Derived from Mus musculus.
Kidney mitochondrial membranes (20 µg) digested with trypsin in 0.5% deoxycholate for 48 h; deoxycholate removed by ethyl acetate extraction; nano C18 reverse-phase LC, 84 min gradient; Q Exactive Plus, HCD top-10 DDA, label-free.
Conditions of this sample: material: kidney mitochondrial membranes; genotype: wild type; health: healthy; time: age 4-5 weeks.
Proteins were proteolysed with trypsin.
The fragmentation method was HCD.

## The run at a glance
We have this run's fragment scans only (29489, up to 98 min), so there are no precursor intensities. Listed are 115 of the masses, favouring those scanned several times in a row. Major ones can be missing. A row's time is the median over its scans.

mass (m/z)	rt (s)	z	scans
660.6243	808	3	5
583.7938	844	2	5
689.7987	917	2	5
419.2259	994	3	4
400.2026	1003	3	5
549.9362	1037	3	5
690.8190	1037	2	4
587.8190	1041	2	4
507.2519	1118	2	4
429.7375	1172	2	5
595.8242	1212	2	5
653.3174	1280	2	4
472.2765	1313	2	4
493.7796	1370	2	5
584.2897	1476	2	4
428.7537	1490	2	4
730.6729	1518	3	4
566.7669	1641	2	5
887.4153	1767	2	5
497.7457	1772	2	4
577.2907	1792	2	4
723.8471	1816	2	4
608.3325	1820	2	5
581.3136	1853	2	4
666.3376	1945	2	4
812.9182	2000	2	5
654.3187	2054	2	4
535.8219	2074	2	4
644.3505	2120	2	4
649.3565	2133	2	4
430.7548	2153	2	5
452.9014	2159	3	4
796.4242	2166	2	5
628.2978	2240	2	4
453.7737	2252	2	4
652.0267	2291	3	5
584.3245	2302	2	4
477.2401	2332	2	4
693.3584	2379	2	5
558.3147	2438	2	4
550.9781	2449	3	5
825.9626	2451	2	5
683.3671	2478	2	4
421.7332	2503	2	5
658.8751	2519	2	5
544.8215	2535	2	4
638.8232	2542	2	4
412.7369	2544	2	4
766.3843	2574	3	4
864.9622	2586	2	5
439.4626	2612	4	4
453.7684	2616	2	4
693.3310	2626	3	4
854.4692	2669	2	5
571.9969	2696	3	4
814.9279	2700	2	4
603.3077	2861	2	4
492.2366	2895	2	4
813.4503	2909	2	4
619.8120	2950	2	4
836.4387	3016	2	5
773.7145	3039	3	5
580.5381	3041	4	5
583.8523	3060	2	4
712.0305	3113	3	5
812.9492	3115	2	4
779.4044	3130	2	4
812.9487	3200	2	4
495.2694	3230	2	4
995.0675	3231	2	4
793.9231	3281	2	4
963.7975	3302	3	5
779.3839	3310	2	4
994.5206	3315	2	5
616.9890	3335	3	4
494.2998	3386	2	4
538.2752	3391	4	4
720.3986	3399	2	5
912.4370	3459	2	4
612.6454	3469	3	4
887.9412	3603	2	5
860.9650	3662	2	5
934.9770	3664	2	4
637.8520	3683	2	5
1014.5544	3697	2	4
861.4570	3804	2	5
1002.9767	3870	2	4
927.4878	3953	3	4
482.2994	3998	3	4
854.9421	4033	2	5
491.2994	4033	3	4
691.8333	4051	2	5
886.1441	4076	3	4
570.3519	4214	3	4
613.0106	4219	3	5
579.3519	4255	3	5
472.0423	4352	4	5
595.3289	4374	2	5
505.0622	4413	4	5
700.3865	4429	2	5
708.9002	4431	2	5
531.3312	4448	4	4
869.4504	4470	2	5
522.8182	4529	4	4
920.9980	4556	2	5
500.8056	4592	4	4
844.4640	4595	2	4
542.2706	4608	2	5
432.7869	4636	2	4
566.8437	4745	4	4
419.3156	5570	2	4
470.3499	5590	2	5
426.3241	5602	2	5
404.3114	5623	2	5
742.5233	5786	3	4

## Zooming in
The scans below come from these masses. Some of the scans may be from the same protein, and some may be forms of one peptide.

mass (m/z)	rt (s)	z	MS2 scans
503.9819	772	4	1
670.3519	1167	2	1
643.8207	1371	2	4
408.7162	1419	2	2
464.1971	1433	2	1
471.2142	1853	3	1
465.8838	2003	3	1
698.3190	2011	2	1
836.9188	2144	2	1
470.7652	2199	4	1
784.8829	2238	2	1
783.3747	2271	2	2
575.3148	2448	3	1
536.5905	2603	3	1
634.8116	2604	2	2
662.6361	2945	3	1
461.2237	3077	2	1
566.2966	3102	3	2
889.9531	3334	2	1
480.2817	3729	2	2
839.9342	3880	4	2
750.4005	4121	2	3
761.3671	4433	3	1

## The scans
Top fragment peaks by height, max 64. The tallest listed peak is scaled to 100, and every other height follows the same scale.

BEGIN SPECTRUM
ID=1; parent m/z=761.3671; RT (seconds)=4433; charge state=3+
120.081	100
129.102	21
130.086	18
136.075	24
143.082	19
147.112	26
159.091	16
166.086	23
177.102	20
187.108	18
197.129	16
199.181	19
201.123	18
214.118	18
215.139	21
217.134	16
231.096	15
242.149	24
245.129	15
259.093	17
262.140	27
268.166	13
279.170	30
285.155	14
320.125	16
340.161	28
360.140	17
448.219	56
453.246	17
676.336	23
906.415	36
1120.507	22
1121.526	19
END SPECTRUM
Sequences that fit:
* AAVNPFFGNLMDVTEEVWDK	90%
From: Dehydrogenase/reductase SDR family member 4 (Dhrs4, Q99LB2)
Annotation: 120.081 -> imm(F), 129.102 -> y1-18, 130.086 -> y1-17, 143.082 -> b2, 147.112 -> y1, 159.091 -> imm(W), 201.123 -> internal-VT, 214.118 -> internal-VN, 217.134 -> internal-PF-28, 231.096 -> internal-TE, 242.149 -> b3, 245.129 -> internal-PF, 259.093 -> internal-EE, 262.140 -> y2, 285.155 -> internal-AVN, 360.140 -> internal-TEE, 448.219 -> y3, 453.246 -> b5, 676.336 -> y5, 906.415 -> y7, 1120.507 -> y9

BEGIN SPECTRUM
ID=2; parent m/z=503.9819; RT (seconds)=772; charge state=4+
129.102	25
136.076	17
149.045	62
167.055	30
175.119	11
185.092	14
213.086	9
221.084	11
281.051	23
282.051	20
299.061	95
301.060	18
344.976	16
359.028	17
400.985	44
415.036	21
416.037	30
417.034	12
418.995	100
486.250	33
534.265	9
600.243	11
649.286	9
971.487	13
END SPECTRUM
Sequences that fit:
* DPGQDTYQHPPKDSSGQR	90%
From: Aconitate hydratase, mitochondrial (Aco2, Q99KI0)
Annotation: 136.076 -> imm(Y), 175.119 -> y1, 185.092 -> a2, 213.086 -> b2, 486.250 -> y9^2, 534.265 -> y5, 649.286 -> y6, 971.487 -> y9

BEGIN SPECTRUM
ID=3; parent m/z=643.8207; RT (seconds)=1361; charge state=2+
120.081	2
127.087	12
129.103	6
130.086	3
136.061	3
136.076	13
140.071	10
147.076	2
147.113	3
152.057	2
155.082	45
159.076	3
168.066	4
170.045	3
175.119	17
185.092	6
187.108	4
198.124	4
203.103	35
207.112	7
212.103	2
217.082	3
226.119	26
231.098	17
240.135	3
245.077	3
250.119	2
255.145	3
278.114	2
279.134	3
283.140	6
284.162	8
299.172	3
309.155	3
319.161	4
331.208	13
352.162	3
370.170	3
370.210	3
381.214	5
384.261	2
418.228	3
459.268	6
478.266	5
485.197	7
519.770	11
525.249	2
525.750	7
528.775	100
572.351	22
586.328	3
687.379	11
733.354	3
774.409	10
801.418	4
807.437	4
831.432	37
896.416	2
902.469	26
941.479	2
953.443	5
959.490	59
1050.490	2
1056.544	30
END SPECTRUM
Sequences that fit:
* TEPGAGSDLQGVR	99%
From: Long-chain specific acyl-CoA dehydrogenase, mitochondrial (Acadl, P51174)
Annotation: 127.087 -> internal-PG-28, 155.082 -> internal-PG, 175.119 -> y1, 203.103 -> a2, 226.119 -> internal-PGA, 231.098 -> b2, 283.140 -> internal-PGAG, 299.172 -> internal-LQG, 331.208 -> y3, 370.170 -> internal-PGAGS, 459.268 -> y4, 485.197 -> internal-PGAGSD, 519.770 -> y11-18^2, 528.775 -> y11^2, 572.351 -> y5, 687.379 -> y6, 774.409 -> y7, 831.432 -> y8, 902.469 -> y9, 941.479 -> y10-18, 959.490 -> y10, 1056.544 -> y11

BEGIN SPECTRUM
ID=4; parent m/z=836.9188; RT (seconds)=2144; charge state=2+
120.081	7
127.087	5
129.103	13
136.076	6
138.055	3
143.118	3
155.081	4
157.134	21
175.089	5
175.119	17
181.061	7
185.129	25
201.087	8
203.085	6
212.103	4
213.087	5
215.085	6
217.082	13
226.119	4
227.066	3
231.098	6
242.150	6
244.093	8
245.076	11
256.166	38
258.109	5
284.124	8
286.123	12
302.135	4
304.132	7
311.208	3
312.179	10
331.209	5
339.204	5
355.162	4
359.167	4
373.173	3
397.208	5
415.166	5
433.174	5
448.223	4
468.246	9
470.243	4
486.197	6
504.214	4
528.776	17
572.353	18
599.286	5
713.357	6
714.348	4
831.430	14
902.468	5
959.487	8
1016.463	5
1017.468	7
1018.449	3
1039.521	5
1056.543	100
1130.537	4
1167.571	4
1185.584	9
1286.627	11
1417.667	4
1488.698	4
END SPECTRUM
Against scan 3, this peptide measures about 386.20 Da heavier. Shared peaks include scan 3's y1, y3, y5, y8, y9, y10, y11 and y11^2.
Sequences that fit:
* AIAMTEPGAGSDLQGVR	99%
From: Long-chain specific acyl-CoA dehydrogenase, mitochondrial (Acadl, P51174)
Annotation: 127.087 -> internal-PG-28, 155.081 -> internal-PG, 157.134 -> a2, 175.089 -> internal-AM-28, 175.119 -> y1, 185.129 -> b2, 203.085 -> internal-AM, 213.087 -> internal-TE-18, 226.119 -> internal-PGA, 231.098 -> internal-TE, 242.150 -> internal-LQ, 256.166 -> b3, 284.124 -> internal-EPG, 286.123 -> internal-AMT-18, 304.132 -> internal-AMT, 331.209 -> y3, 355.162 -> internal-EPGA, 373.173 -> internal-GSDL, 433.174 -> internal-AMTE, 470.243 -> b5-18, 528.776 -> y11^2, 572.353 -> y5, 599.286 -> b6-18, 714.348 -> b7, 831.430 -> y8, 902.468 -> y9, 959.487 -> y10, 1039.521 -> y11-17, 1056.543 -> y11, 1167.571 -> y12-18, 1185.584 -> y12, 1286.627 -> y13, 1417.667 -> y14, 1488.698 -> y15

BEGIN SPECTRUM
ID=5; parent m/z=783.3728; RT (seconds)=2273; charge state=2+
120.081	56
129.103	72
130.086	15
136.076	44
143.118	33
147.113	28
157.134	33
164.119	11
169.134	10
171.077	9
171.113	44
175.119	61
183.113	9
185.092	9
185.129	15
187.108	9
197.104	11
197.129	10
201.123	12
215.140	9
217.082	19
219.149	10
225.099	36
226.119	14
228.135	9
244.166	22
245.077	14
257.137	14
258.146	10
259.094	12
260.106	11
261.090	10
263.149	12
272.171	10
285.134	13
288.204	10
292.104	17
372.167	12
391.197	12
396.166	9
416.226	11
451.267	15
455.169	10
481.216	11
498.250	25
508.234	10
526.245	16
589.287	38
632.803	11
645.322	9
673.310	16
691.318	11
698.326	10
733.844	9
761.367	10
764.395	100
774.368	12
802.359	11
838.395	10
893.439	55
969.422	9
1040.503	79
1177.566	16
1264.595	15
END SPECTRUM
Sequences that fit:
* VAMSHFEPSEYIR	99%
From: Aconitate hydratase, mitochondrial (Aco2, Q99KI0)
Annotation: 120.081 -> imm(F), 136.076 -> imm(Y), 143.118 -> a2, 171.113 -> b2, 175.119 -> y1, 185.092 -> internal-PS, 197.104 -> internal-SH-28, 217.082 -> internal-SE, 225.099 -> internal-SH, 285.134 -> internal-HF, 288.204 -> y2, 372.167 -> internal-SHF, 451.267 -> y3, 498.250 -> a5, 508.234 -> b5-18, 526.245 -> b5, 589.287 -> y9^2, 632.803 -> y10^2, 645.322 -> a6, 673.310 -> b6, 698.326 -> y11^2, 733.844 -> y12^2, 764.395 -> y6, 774.368 -> precursor-18^2, 802.359 -> b7, 893.439 -> y7, 1040.503 -> y8, 1177.566 -> y9, 1264.595 -> y10

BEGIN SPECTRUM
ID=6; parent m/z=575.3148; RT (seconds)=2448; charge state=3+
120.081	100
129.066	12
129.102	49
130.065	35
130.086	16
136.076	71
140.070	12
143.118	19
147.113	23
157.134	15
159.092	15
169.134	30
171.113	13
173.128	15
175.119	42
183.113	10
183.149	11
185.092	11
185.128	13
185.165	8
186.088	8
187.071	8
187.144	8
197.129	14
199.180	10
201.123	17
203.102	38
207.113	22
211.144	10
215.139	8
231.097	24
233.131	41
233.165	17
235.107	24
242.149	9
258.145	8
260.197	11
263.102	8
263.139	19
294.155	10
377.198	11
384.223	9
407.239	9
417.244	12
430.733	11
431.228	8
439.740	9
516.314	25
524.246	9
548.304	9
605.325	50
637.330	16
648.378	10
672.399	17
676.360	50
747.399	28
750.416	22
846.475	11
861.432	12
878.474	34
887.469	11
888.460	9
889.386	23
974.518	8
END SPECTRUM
Sequences that fit:
* TEVGHLIQVAAGSSNLK	99%
From: Aldehyde dehydrogenase, mitochondrial (Aldh2, P47738)
Annotation: 129.102 -> y1-18, 130.086 -> y1-17, 147.113 -> y1, 203.102 -> a2, 231.097 -> b2, 242.149 -> internal-VAA, 260.197 -> y2, 294.155 -> internal-VGH, 407.239 -> internal-VGHL, 430.733 -> b8-18^2, 431.228 -> b8-17^2, 439.740 -> b8^2, 524.246 -> b5, 548.304 -> y5, 605.325 -> y6, 637.330 -> b6, 676.360 -> y7, 747.399 -> y8, 750.416 -> b7, 846.475 -> y9, 878.474 -> b8, 974.518 -> y10

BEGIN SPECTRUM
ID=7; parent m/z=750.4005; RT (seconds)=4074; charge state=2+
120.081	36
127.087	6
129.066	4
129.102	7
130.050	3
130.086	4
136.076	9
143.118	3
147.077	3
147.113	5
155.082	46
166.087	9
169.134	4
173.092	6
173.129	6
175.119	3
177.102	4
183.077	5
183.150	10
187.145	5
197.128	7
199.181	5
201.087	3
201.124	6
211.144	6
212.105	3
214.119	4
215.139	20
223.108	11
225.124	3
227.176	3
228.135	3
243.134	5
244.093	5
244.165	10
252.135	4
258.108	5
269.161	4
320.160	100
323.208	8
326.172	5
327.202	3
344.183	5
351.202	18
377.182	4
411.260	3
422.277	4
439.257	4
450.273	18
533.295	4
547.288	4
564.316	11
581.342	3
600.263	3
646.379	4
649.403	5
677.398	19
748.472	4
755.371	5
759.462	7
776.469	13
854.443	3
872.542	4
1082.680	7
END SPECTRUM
Sequences that fit:
* EAGFPPGVVNIVPGF	98%
From: Aldehyde dehydrogenase, mitochondrial (Aldh2, P47738)
Annotation: 120.081 -> imm(F), 166.087 -> y1, 173.092 -> a2, 183.077 -> b2-18, 201.087 -> b2, 223.108 -> y2, 252.135 -> internal-PPG, 258.108 -> b3, 320.160 -> y3, 327.202 -> internal-VNI, 351.202 -> internal-PPGV, 450.273 -> internal-PPGVV, 564.316 -> internal-PPGVVN, 755.371 -> b8, 854.443 -> b9

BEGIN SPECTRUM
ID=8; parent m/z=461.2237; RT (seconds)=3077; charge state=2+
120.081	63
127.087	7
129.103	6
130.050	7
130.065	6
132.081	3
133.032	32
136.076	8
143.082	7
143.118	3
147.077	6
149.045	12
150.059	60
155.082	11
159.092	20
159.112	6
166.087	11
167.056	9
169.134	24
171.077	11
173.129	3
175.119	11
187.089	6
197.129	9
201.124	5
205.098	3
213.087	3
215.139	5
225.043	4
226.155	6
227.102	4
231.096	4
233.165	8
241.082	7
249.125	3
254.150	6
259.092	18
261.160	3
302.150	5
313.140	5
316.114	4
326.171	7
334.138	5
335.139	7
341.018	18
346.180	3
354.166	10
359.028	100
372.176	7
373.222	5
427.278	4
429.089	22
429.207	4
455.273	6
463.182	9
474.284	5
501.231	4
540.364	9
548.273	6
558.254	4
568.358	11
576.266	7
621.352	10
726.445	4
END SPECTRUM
Sequences that fit:
* EEIFGPVM	98%
From: Aldehyde dehydrogenase, mitochondrial (Aldh2, P47738) (or a close relative)
Annotation: 120.081 -> imm(F), 150.059 -> y1, 231.096 -> a2, 241.082 -> b2-18, 249.125 -> y2, 254.150 -> internal-GPV, 259.092 -> b2, 302.150 -> internal-FGP, 346.180 -> y3, 354.166 -> b3-18, 372.176 -> b3, 501.231 -> b4-18, 548.273 -> a5, 558.254 -> b5-18, 576.266 -> b5

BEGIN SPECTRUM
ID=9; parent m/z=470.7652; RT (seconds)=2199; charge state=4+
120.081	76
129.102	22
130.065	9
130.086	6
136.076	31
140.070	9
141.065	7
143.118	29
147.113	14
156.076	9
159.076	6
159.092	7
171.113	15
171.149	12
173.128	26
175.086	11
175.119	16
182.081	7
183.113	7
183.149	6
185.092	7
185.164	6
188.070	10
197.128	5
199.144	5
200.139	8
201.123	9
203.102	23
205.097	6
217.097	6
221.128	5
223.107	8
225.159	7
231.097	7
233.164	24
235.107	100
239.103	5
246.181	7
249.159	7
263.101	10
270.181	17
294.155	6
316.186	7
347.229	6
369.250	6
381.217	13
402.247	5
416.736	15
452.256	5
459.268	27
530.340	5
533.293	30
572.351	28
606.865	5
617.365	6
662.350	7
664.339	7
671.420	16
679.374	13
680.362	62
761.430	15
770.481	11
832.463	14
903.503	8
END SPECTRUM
Compared with scan 6, the neutral mass is about 156.11 Da heavier. Recurring here: scan 6's b2. Shifted by that mass: that scan's y6 to 761.430 (y7 here), y7 to 832.463 (y8 here), y8 to 903.503 (y9 here).
Sequences that fit:
* TEVGHLIQVAAGSSNLKR	90%
From: Aldehyde dehydrogenase, mitochondrial (Aldh2, P47738)
Annotation: 175.119 -> y1, 200.139 -> y3-17^2, 203.102 -> a2, 231.097 -> b2, 381.217 -> y7^2, 416.736 -> y8^2, 452.256 -> y9^2, 530.340 -> y4, 617.365 -> y5, 761.430 -> y7, 832.463 -> y8, 903.503 -> y9

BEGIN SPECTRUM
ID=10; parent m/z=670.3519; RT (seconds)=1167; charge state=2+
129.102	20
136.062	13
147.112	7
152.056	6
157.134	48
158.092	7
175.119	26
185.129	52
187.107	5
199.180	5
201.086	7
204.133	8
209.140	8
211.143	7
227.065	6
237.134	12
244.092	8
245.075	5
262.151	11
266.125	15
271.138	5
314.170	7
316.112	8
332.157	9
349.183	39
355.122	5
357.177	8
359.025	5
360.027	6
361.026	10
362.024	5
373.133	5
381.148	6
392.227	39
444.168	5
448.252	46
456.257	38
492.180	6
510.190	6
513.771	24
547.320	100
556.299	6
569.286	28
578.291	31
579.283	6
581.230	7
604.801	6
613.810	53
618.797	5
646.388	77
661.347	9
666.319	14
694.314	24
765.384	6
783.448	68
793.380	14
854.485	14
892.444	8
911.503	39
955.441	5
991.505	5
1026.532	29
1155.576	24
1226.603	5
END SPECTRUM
Sequences that fit:
* LAEDGAHVVVSSR	99%
From: Dehydrogenase/reductase SDR family member 4 (Dhrs4, Q99LB2)
Annotation: 157.134 -> a2, 158.092 -> y1-17, 175.119 -> y1, 185.129 -> b2, 187.107 -> internal-VS, 201.086 -> internal-AE, 209.140 -> internal-HV-28, 227.065 -> internal-ED-18, 237.134 -> internal-HV, 244.092 -> internal-DGA, 245.075 -> internal-ED, 262.151 -> y2, 266.125 -> internal-GAH, 314.170 -> b3, 316.112 -> internal-AED, 332.157 -> y3-17, 349.183 -> y3, 373.133 -> internal-AEDG, 392.227 -> y7^2, 448.252 -> y4, 456.257 -> y9^2, 513.771 -> y10^2, 547.320 -> y5, 569.286 -> y11-18^2, 578.291 -> y11^2, 604.801 -> y12-18^2, 613.810 -> y12^2, 646.388 -> y6, 661.347 -> precursor-18^2, 666.319 -> a7, 694.314 -> b7, 765.384 -> a8, 783.448 -> y7, 793.380 -> b8, 854.485 -> y8, 911.503 -> y9, 1026.532 -> y10, 1155.576 -> y11, 1226.603 -> y12

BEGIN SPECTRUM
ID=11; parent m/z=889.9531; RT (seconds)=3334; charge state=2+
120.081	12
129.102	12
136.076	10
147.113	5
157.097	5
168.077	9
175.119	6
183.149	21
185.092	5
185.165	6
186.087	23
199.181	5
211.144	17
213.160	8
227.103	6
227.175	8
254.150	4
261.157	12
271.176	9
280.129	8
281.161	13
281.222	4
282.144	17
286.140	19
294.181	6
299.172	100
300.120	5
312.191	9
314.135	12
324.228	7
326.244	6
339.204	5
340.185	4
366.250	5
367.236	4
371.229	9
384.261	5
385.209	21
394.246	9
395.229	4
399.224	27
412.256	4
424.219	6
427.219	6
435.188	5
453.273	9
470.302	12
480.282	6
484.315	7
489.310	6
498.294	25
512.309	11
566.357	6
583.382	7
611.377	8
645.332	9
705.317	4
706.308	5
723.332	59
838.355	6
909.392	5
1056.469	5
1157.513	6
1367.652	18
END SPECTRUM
Sequences that fit:
* QGLLPLTFADPSDYNK	99%
From: Aconitate hydratase, mitochondrial (Aco2, Q99KI0)
Annotation: 120.081 -> imm(F), 129.102 -> y1-18, 136.076 -> imm(Y), 147.113 -> y1, 157.097 -> internal-PS-28, 168.077 -> b2-18, 183.149 -> internal-LP-28, 185.092 -> internal-PS, 186.087 -> b2, 199.181 -> internal-LL-28, 211.144 -> internal-LP, 227.175 -> internal-LL, 261.157 -> y2, 271.176 -> a3, 281.161 -> b3-18, 282.144 -> b3-17, 294.181 -> internal-PLT-18, 299.172 -> b3, 300.120 -> internal-DPS, 312.191 -> internal-PLT, 324.228 -> internal-LLP, 384.261 -> a4, 394.246 -> b4-18, 395.229 -> b4-17, 412.256 -> b4, 424.219 -> y3, 435.188 -> internal-TFAD, 705.317 -> y6-18, 706.308 -> y6-17, 723.332 -> y6, 838.355 -> y7, 909.392 -> y8, 1056.469 -> y9, 1157.513 -> y10, 1367.652 -> y12

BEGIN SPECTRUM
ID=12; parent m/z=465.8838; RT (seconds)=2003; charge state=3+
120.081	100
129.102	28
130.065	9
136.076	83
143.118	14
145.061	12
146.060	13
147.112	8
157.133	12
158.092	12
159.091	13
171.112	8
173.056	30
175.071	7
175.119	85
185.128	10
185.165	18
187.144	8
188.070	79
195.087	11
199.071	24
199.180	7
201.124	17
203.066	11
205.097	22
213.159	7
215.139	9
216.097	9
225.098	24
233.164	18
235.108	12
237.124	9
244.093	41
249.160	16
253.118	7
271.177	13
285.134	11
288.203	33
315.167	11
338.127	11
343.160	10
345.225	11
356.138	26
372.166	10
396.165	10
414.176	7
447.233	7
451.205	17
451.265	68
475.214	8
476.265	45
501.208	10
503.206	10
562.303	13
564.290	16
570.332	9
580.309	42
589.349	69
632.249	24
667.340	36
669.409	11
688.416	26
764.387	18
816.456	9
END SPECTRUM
Compared with scan 5, this peptide measures about 170.10 Da lighter. The peaks in common include that scan's y1, y2, y3 and y6. Moved by the same mass: scan 5's b5 to 356.138 (b3 here), b6 to 503.206 (b4 here), b7 to 632.249 (b5 here).
Sequences that fit:
* MSHFEPSEYIR	99%
From: Aconitate hydratase, mitochondrial (Aco2, Q99KI0)
Annotation: 120.081 -> imm(F), 136.076 -> imm(Y), 158.092 -> y1-17, 175.119 -> y1, 225.098 -> internal-SH, 271.177 -> y2-17, 285.134 -> internal-HF, 288.203 -> y2, 338.127 -> b3-18, 356.138 -> b3, 372.166 -> internal-SHF, 396.165 -> internal-HFE-18, 414.176 -> internal-HFE, 451.265 -> y3, 475.214 -> a4, 501.208 -> internal-SHFE, 503.206 -> b4, 562.303 -> y4-18, 580.309 -> y4, 632.249 -> b5, 667.340 -> y5, 764.387 -> y6

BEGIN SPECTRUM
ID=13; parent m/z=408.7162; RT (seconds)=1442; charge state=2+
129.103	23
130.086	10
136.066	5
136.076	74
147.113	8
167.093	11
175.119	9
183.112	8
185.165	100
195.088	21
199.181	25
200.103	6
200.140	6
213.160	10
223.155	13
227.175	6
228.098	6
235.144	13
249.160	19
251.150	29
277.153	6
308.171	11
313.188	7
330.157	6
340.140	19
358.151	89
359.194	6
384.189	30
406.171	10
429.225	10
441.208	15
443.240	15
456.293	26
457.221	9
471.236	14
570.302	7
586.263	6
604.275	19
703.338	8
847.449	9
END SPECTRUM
Sequences that fit:
* IVYGHLD	99%
From: Aconitate hydratase, mitochondrial (Aco2, Q99KI0)
Annotation: 136.076 -> imm(Y), 185.165 -> a2, 213.160 -> b2, 308.171 -> internal-GHL, 358.151 -> internal-YGH, 384.189 -> y3, 441.208 -> y4, 457.221 -> internal-VYGH, 471.236 -> internal-YGHL, 570.302 -> b5, 586.263 -> y5-18, 604.275 -> y5, 703.338 -> y6

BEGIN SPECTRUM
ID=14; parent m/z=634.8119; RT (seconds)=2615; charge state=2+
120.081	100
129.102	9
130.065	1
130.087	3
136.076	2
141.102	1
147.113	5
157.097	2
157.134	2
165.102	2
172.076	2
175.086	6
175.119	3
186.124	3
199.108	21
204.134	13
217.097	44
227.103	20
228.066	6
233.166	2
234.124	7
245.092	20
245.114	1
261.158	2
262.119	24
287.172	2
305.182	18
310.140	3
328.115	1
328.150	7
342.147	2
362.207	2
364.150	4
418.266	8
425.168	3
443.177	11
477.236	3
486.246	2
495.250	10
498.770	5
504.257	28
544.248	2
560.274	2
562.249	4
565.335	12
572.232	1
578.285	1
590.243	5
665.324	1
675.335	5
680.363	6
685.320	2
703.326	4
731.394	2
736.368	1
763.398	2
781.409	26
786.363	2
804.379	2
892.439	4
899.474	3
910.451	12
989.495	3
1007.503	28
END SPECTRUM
Sequences that fit:
* FNPETDFLTGK	99%
From: Aconitate hydratase, mitochondrial (Aco2, Q99KI0)
Annotation: 120.081 -> imm(F), 129.102 -> y1-18, 130.087 -> y1-17, 147.113 -> y1, 186.124 -> y2-18, 199.108 -> internal-PE-28, 204.134 -> y2, 227.103 -> internal-PE, 233.166 -> internal-FL-28, 234.124 -> a2, 245.092 -> b2-17, 261.158 -> internal-FL, 262.119 -> b2, 287.172 -> y3-18, 305.182 -> y3, 310.140 -> internal-PET-18, 328.150 -> internal-PET, 342.147 -> b3-17, 362.207 -> internal-FLT, 364.150 -> internal-TDF, 418.266 -> y4, 443.177 -> internal-PETD, 477.236 -> internal-TDFL, 495.250 -> y9-18^2, 504.257 -> y9^2, 565.335 -> y5, 572.232 -> b5-17, 590.243 -> internal-PETDF, 680.363 -> y6, 703.326 -> internal-PETDFL, 763.398 -> y7-18, 781.409 -> y7, 892.439 -> y8-18, 910.451 -> y8, 989.495 -> y9-18, 1007.503 -> y9

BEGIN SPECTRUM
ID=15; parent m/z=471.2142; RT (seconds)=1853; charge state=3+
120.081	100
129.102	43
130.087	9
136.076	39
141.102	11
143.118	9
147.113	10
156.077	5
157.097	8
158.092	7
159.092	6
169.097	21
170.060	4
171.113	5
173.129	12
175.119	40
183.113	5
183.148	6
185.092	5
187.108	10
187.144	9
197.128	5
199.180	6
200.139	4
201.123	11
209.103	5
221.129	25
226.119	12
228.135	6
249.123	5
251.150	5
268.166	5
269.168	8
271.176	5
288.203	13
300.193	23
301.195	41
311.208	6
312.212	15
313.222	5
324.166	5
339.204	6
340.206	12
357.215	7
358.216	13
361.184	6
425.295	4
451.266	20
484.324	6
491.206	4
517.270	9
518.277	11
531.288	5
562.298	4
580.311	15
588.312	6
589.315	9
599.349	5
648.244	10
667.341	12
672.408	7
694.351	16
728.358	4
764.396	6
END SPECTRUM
Against scan 12, this peptide measures about 15.99 Da heavier. Shared peaks include scan 12's y1, y2, y3, y4, y5 and y6. Moved by the same mass: scan 12's b5 to 648.244.
Sequences that fit:
* M(ox)SHFEPSEYIR	98%
From: Aconitate hydratase, mitochondrial (Aco2, Q99KI0)
Annotation: 120.081 -> imm(F), 136.076 -> imm(Y), 158.092 -> y1-17, 175.119 -> y1, 271.176 -> y2-17, 288.203 -> y2, 451.266 -> y3, 562.298 -> y4-18, 580.311 -> y4, 648.244 -> b5, 667.341 -> y5, 764.396 -> y6

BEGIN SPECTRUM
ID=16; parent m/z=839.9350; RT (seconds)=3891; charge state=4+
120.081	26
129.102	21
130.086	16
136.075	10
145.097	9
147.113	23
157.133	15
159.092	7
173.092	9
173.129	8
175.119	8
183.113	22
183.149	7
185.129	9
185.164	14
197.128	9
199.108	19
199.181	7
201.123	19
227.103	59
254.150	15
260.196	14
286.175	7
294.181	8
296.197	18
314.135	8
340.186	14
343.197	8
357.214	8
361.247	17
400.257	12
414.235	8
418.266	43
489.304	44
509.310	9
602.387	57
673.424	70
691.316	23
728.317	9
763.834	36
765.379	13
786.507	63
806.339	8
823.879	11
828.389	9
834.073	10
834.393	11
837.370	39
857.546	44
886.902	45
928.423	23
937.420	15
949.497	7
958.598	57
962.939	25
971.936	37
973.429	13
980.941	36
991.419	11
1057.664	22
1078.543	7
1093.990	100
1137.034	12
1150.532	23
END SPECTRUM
Sequences that fit:
* NFTGRN(deam)DANPETHAFVTSPEIVTALAIAGTLK	60%
* N(deam)FTGRNDANPETHAFVTSPEIVTALAIAGTLK	35%
From: Aconitate hydratase, mitochondrial (Aco2, Q99KI0)
Annotation, assuming the first: 120.081 -> imm(F), 129.102 -> y1-18, 130.086 -> y1-17, 145.097 -> internal-TA-28, 147.113 -> y1, 157.133 -> internal-AL-28, 173.092 -> internal-TA, 185.129 -> internal-AL, 199.108 -> internal-PE-28, 201.123 -> y4-17^2, 227.103 -> internal-PE, 260.196 -> y2, 286.175 -> internal-TAL, 314.135 -> internal-SPE, 340.186 -> internal-PEI, 343.197 -> internal-IAGT, 357.214 -> internal-TALA, 361.247 -> y3, 400.257 -> y4-18, 418.266 -> y4, 489.304 -> y5, 602.387 -> y6, 673.424 -> y7, 691.316 -> b6, 728.317 -> b13^2, 763.834 -> b14^2, 786.507 -> y8, 806.339 -> b7, 837.370 -> b15^2, 857.546 -> y9, 886.902 -> b16^2, 928.423 -> b17-18^2, 937.420 -> b17^2, 958.598 -> y10, 971.936 -> b18-18^2, 980.941 -> b18^2, 991.419 -> b9, 1057.664 -> y11, 1093.990 -> b20^2, 1150.532 -> b21^2

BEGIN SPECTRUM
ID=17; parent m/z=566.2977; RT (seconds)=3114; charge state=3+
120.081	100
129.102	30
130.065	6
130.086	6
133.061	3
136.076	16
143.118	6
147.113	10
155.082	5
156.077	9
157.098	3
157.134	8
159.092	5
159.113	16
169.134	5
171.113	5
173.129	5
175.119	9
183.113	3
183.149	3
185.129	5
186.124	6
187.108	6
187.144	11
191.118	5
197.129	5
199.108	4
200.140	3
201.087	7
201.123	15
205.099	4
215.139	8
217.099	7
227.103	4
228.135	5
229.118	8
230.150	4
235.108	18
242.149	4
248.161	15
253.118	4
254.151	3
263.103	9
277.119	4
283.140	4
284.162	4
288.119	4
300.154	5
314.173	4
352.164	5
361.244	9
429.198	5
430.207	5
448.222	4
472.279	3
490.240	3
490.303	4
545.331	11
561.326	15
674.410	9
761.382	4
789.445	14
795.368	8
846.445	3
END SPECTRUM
Sequences that fit:
* FDGKFEALDLAELTK	99%
From: FUN14 domain-containing protein 2 (Fundc2, Q9D6K8)
Annotation: 120.081 -> imm(F), 129.102 -> y1-18, 130.086 -> y1-17, 147.113 -> y1, 157.134 -> internal-AL-28, 185.129 -> internal-AL, 186.124 -> internal-GK, 187.144 -> internal-LT-28, 197.129 -> internal-LT-18, 201.087 -> internal-EA, 201.123 -> internal-LD-28, 215.139 -> internal-LT, 229.118 -> internal-LD, 230.150 -> y2-18, 235.108 -> a2, 248.161 -> y2, 263.103 -> b2, 277.119 -> internal-FE, 300.154 -> internal-ALD, 314.173 -> internal-EAL, 361.244 -> y3, 429.198 -> internal-EALD, 430.207 -> b4-18, 448.222 -> b4, 472.279 -> y4-18, 561.326 -> y5, 674.410 -> y6, 795.368 -> b7

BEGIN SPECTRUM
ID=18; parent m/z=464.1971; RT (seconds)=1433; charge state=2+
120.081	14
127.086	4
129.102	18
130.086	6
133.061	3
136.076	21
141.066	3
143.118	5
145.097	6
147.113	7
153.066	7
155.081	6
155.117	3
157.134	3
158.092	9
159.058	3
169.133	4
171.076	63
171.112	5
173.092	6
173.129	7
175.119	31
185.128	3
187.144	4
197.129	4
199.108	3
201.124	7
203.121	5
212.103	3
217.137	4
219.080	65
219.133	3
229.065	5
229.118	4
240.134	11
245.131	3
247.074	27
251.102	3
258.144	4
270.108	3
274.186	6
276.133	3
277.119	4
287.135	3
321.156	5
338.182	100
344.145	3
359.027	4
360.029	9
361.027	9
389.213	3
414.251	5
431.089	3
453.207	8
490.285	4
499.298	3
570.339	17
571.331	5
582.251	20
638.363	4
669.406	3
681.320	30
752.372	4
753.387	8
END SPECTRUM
Sequences that fit:
* DMVEDYR	99%
From: Keratin, type II cytoskeletal 1 (KRT1, P04264, Homo sapiens) (or a close relative), a common contaminant
Annotation: 136.076 -> imm(Y), 158.092 -> y1-17, 175.119 -> y1, 201.124 -> internal-VE-28, 219.080 -> a2, 229.065 -> b2-18, 229.118 -> internal-VE, 247.074 -> b2, 321.156 -> y2-17, 338.182 -> y2, 344.145 -> internal-VED, 453.207 -> y3, 582.251 -> y4, 681.320 -> y5

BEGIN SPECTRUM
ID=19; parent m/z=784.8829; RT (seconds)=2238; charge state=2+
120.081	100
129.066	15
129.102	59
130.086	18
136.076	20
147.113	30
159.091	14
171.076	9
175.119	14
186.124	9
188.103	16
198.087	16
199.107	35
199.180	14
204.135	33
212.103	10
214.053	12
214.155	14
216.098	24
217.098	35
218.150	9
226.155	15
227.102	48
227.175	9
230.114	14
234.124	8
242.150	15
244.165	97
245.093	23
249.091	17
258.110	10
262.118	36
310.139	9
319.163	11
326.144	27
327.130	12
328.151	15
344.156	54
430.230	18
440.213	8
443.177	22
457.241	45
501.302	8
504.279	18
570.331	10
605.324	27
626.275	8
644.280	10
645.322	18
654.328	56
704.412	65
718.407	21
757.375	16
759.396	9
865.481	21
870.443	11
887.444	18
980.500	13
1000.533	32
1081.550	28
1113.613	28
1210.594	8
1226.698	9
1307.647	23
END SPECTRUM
Relative to scan 14, the neutral mass is about 300.14 Da heavier. Shared peaks include scan 14's b2, y1 and y2. Moved by the same mass: scan 14's y3 to 605.324 (y6 here), y4 to 718.407 (y7 here), y5 to 865.481 (y8 here), y6 to 980.500 (y9 here), y7 to 1081.550 (y10 here).
Sequences that fit:
* FNPETDFLTGKDGK	99%
From: Aconitate hydratase, mitochondrial (Aco2, Q99KI0)
Annotation: 120.081 -> imm(F), 129.102 -> y1-18, 130.086 -> y1-17, 147.113 -> y1, 186.124 -> y2-18, 204.135 -> y2, 234.124 -> a2, 245.093 -> b2-17, 262.118 -> b2, 310.139 -> internal-PET-18, 319.163 -> y3, 328.151 -> internal-PET, 430.230 -> y4-17, 443.177 -> internal-PETD, 504.279 -> y5, 605.324 -> y6, 645.322 -> y12-18^2, 654.328 -> y12^2, 718.407 -> y7, 865.481 -> y8, 980.500 -> y9, 1081.550 -> y10, 1210.594 -> y11, 1307.647 -> y12

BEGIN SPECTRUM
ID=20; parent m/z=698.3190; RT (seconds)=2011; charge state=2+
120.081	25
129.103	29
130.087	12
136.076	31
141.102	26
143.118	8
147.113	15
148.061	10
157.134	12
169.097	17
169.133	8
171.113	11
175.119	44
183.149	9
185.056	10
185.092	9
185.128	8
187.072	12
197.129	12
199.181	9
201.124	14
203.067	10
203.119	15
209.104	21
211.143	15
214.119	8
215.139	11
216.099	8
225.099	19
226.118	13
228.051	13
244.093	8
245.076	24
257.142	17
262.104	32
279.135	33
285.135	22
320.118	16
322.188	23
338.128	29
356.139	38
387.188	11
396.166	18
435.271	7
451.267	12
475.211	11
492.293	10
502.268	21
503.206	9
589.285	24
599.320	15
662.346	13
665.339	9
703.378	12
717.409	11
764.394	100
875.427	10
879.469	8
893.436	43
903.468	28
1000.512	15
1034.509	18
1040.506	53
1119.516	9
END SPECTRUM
The same neutral mass as scan 12, at another charge and at about the same time. Recurring here: that scan's b3, b4, y1, y3 and y6.
Sequences that fit:
* MSHFEPSEYIR	99%
From: Aconitate hydratase, mitochondrial (Aco2, Q99KI0)
Annotation: 120.081 -> imm(F), 136.076 -> imm(Y), 175.119 -> y1, 338.128 -> b3-18, 356.139 -> b3, 451.267 -> y3, 475.211 -> a4, 503.206 -> b4, 589.285 -> y9^2, 764.394 -> y6, 875.427 -> y7-18, 893.436 -> y7, 1040.506 -> y8

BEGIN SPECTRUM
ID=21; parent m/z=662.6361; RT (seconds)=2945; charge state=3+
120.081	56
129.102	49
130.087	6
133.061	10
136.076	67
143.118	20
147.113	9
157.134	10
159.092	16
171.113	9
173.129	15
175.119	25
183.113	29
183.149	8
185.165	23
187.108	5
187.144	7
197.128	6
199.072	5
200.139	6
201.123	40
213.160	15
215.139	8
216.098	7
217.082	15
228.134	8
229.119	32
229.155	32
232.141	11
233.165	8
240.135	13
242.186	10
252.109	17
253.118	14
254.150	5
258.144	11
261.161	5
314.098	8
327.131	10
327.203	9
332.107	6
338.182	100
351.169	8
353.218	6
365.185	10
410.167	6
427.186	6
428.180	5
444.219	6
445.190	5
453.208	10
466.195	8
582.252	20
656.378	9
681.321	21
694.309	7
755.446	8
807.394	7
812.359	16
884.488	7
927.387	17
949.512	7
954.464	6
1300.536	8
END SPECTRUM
Compared with scan 18, the neutral mass is about 1058.51 Da heavier. The peaks in common include that scan's y1, y2, y3, y4 and y5.
Sequences that fit:
* LDSELKNMQDMVEDYR	99%
From: Keratin, type II cytoskeletal 1 (KRT1, P04264, Homo sapiens) (or a close relative), a common contaminant
Annotation: 136.076 -> imm(Y), 175.119 -> y1, 201.123 -> a2, 229.119 -> b2, 314.098 -> internal-DSE-18, 332.107 -> internal-DSE, 338.182 -> y2, 427.186 -> b4-18, 445.190 -> b4, 453.208 -> y3, 582.252 -> y4, 681.321 -> y5, 694.309 -> b12-17^2, 812.359 -> y6, 927.387 -> y7, 1300.536 -> y10

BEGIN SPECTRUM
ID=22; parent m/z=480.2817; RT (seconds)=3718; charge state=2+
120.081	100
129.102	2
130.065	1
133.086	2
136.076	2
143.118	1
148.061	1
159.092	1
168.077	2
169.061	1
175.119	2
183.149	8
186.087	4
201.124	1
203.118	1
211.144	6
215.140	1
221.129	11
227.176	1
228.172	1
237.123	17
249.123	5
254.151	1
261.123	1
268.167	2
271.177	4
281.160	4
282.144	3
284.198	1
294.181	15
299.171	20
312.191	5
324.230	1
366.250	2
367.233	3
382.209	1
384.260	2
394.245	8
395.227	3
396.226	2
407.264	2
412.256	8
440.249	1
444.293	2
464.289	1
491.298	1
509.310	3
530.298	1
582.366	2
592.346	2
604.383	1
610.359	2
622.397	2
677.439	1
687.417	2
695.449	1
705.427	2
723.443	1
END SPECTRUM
Relative to scan 11, the neutral mass is about 819.34 Da lighter. Shared peaks include scan 11's b2, b3 and b4. Moved by the same mass: that scan's y9 to 237.123 (y2 here).
Sequences that fit:
* QGLLPLTFA	99%
From: Aconitate hydratase, mitochondrial (Aco2, Q99KI0)
Annotation: 120.081 -> imm(F), 168.077 -> b2-18, 169.061 -> b2-17, 183.149 -> internal-LP-28, 186.087 -> b2, 211.144 -> internal-LP, 215.140 -> internal-LT, 221.129 -> internal-TF-28, 227.176 -> internal-LL, 237.123 -> y2, 249.123 -> internal-TF, 271.177 -> a3, 281.160 -> b3-18, 282.144 -> b3-17, 284.198 -> internal-GLL, 294.181 -> internal-PLT-18, 299.171 -> b3, 312.191 -> internal-PLT, 324.230 -> internal-LLP, 384.260 -> a4, 394.245 -> b4-18, 395.227 -> b4-17, 412.256 -> b4, 491.298 -> b5-18, 509.310 -> b5, 530.298 -> y5-18, 604.383 -> b6-18, 622.397 -> b6, 695.449 -> a7, 705.427 -> b7-18, 723.443 -> b7

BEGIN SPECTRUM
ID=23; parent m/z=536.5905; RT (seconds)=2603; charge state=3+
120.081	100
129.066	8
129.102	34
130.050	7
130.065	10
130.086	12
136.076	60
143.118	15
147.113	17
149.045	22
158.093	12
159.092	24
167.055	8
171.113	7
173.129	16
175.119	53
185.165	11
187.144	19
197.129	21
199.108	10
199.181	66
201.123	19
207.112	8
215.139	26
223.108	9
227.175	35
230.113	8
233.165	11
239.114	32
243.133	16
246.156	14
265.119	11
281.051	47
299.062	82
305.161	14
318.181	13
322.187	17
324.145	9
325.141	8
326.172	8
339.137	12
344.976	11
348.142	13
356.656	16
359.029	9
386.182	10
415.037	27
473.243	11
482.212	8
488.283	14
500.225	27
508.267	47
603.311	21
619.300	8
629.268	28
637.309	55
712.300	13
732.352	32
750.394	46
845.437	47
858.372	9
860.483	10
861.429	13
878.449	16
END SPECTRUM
Sequences that fit:
* HTFNETQIEWFR	99%
From: Aconitate hydratase, mitochondrial (Aco2, Q99KI0)
Annotation: 120.081 -> imm(F), 158.093 -> y1-17, 159.092 -> imm(W), 175.119 -> y1, 239.114 -> b2, 305.161 -> y2-17, 322.187 -> y2, 356.656 -> b6-18^2, 386.182 -> b3, 482.212 -> b4-18, 500.225 -> b4, 508.267 -> y3, 619.300 -> y4-18, 629.268 -> b5, 637.309 -> y4, 712.300 -> b6-18, 750.394 -> y5, 858.372 -> b7, 861.429 -> y6-17, 878.449 -> y6

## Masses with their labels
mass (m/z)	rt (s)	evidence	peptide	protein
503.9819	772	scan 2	DPGQDTYQHPPKDSSGQR	Aco2
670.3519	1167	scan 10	LAEDGAHVVVSSR	Dhrs4
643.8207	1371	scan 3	TEPGAGSDLQGVR	Acadl
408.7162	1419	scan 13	IVYGHLD	Aco2
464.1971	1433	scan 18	DMVEDYR	KRT1 of Homo sapiens (or a close relative), a contaminant
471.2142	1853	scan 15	M(ox)SHFEPSEYIR	Aco2
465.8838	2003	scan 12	MSHFEPSEYIR	Aco2
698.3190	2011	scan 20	MSHFEPSEYIR	Aco2
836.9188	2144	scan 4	AIAMTEPGAGSDLQGVR	Acadl
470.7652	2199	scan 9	TEVGHLIQVAAGSSNLKR	Aldh2
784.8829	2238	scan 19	FNPETDFLTGKDGK	Aco2
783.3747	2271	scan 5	VAMSHFEPSEYIR	Aco2
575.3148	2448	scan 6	TEVGHLIQVAAGSSNLK	Aldh2
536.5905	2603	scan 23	HTFNETQIEWFR	Aco2
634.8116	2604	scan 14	FNPETDFLTGK	Aco2
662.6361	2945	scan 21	LDSELKNMQDMVEDYR	KRT1 of Homo sapiens (or a close relative), a contaminant
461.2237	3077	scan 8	EEIFGPVM	Aldh2 (or a close relative)
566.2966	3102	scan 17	FDGKFEALDLAELTK	Fundc2
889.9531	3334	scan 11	QGLLPLTFADPSDYNK	Aco2
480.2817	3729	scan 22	QGLLPLTFA	Aco2
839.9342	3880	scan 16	NFTGRN(deam)DANPETHAFVTSPEIVTALAIAGTLK (site uncertain)	Aco2
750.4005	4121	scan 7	EAGFPPGVVNIVPGF	Aldh2
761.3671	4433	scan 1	AAVNPFFGNLMDVTEEVWDK	Dhrs4

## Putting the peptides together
- Scans 1 and 10: 2 peptides of Dehydrogenase/reductase SDR family member 4 (Dhrs4, Q99LB2). These scans cover residues 53-65 and 118-137 of its 279 residues.
- Scans 2, 5, 11, 12, 13, 14, 15, 16, 19, 20, 22 and 23: 10 peptides of Aconitate hydratase, mitochondrial (Aco2, Q99KI0). These scans cover residues 32-44, 69-75, 475-520, 538-555, 702-717 and 756-767 of its 780 residues.
- Scans 3 and 4: 2 peptides of Long-chain specific acyl-CoA dehydrogenase, mitochondrial (Acadl, P51174). These scans cover residues 169-185 of its 430 residues.
- Scans 6, 7, 8 and 9: 4 peptides of Aldehyde dehydrogenase, mitochondrial (Aldh2, P47738). These scans cover residues 229-243, 266-283 and 417-424 of its 519 residues. 1 of the peptides could also come from a close relative.
- Scans 18 and 21: 2 peptides of Keratin, type II cytoskeletal 1 (KRT1, P04264, Homo sapiens), a common contaminant. These scans cover residues 252-267 of its 644 residues.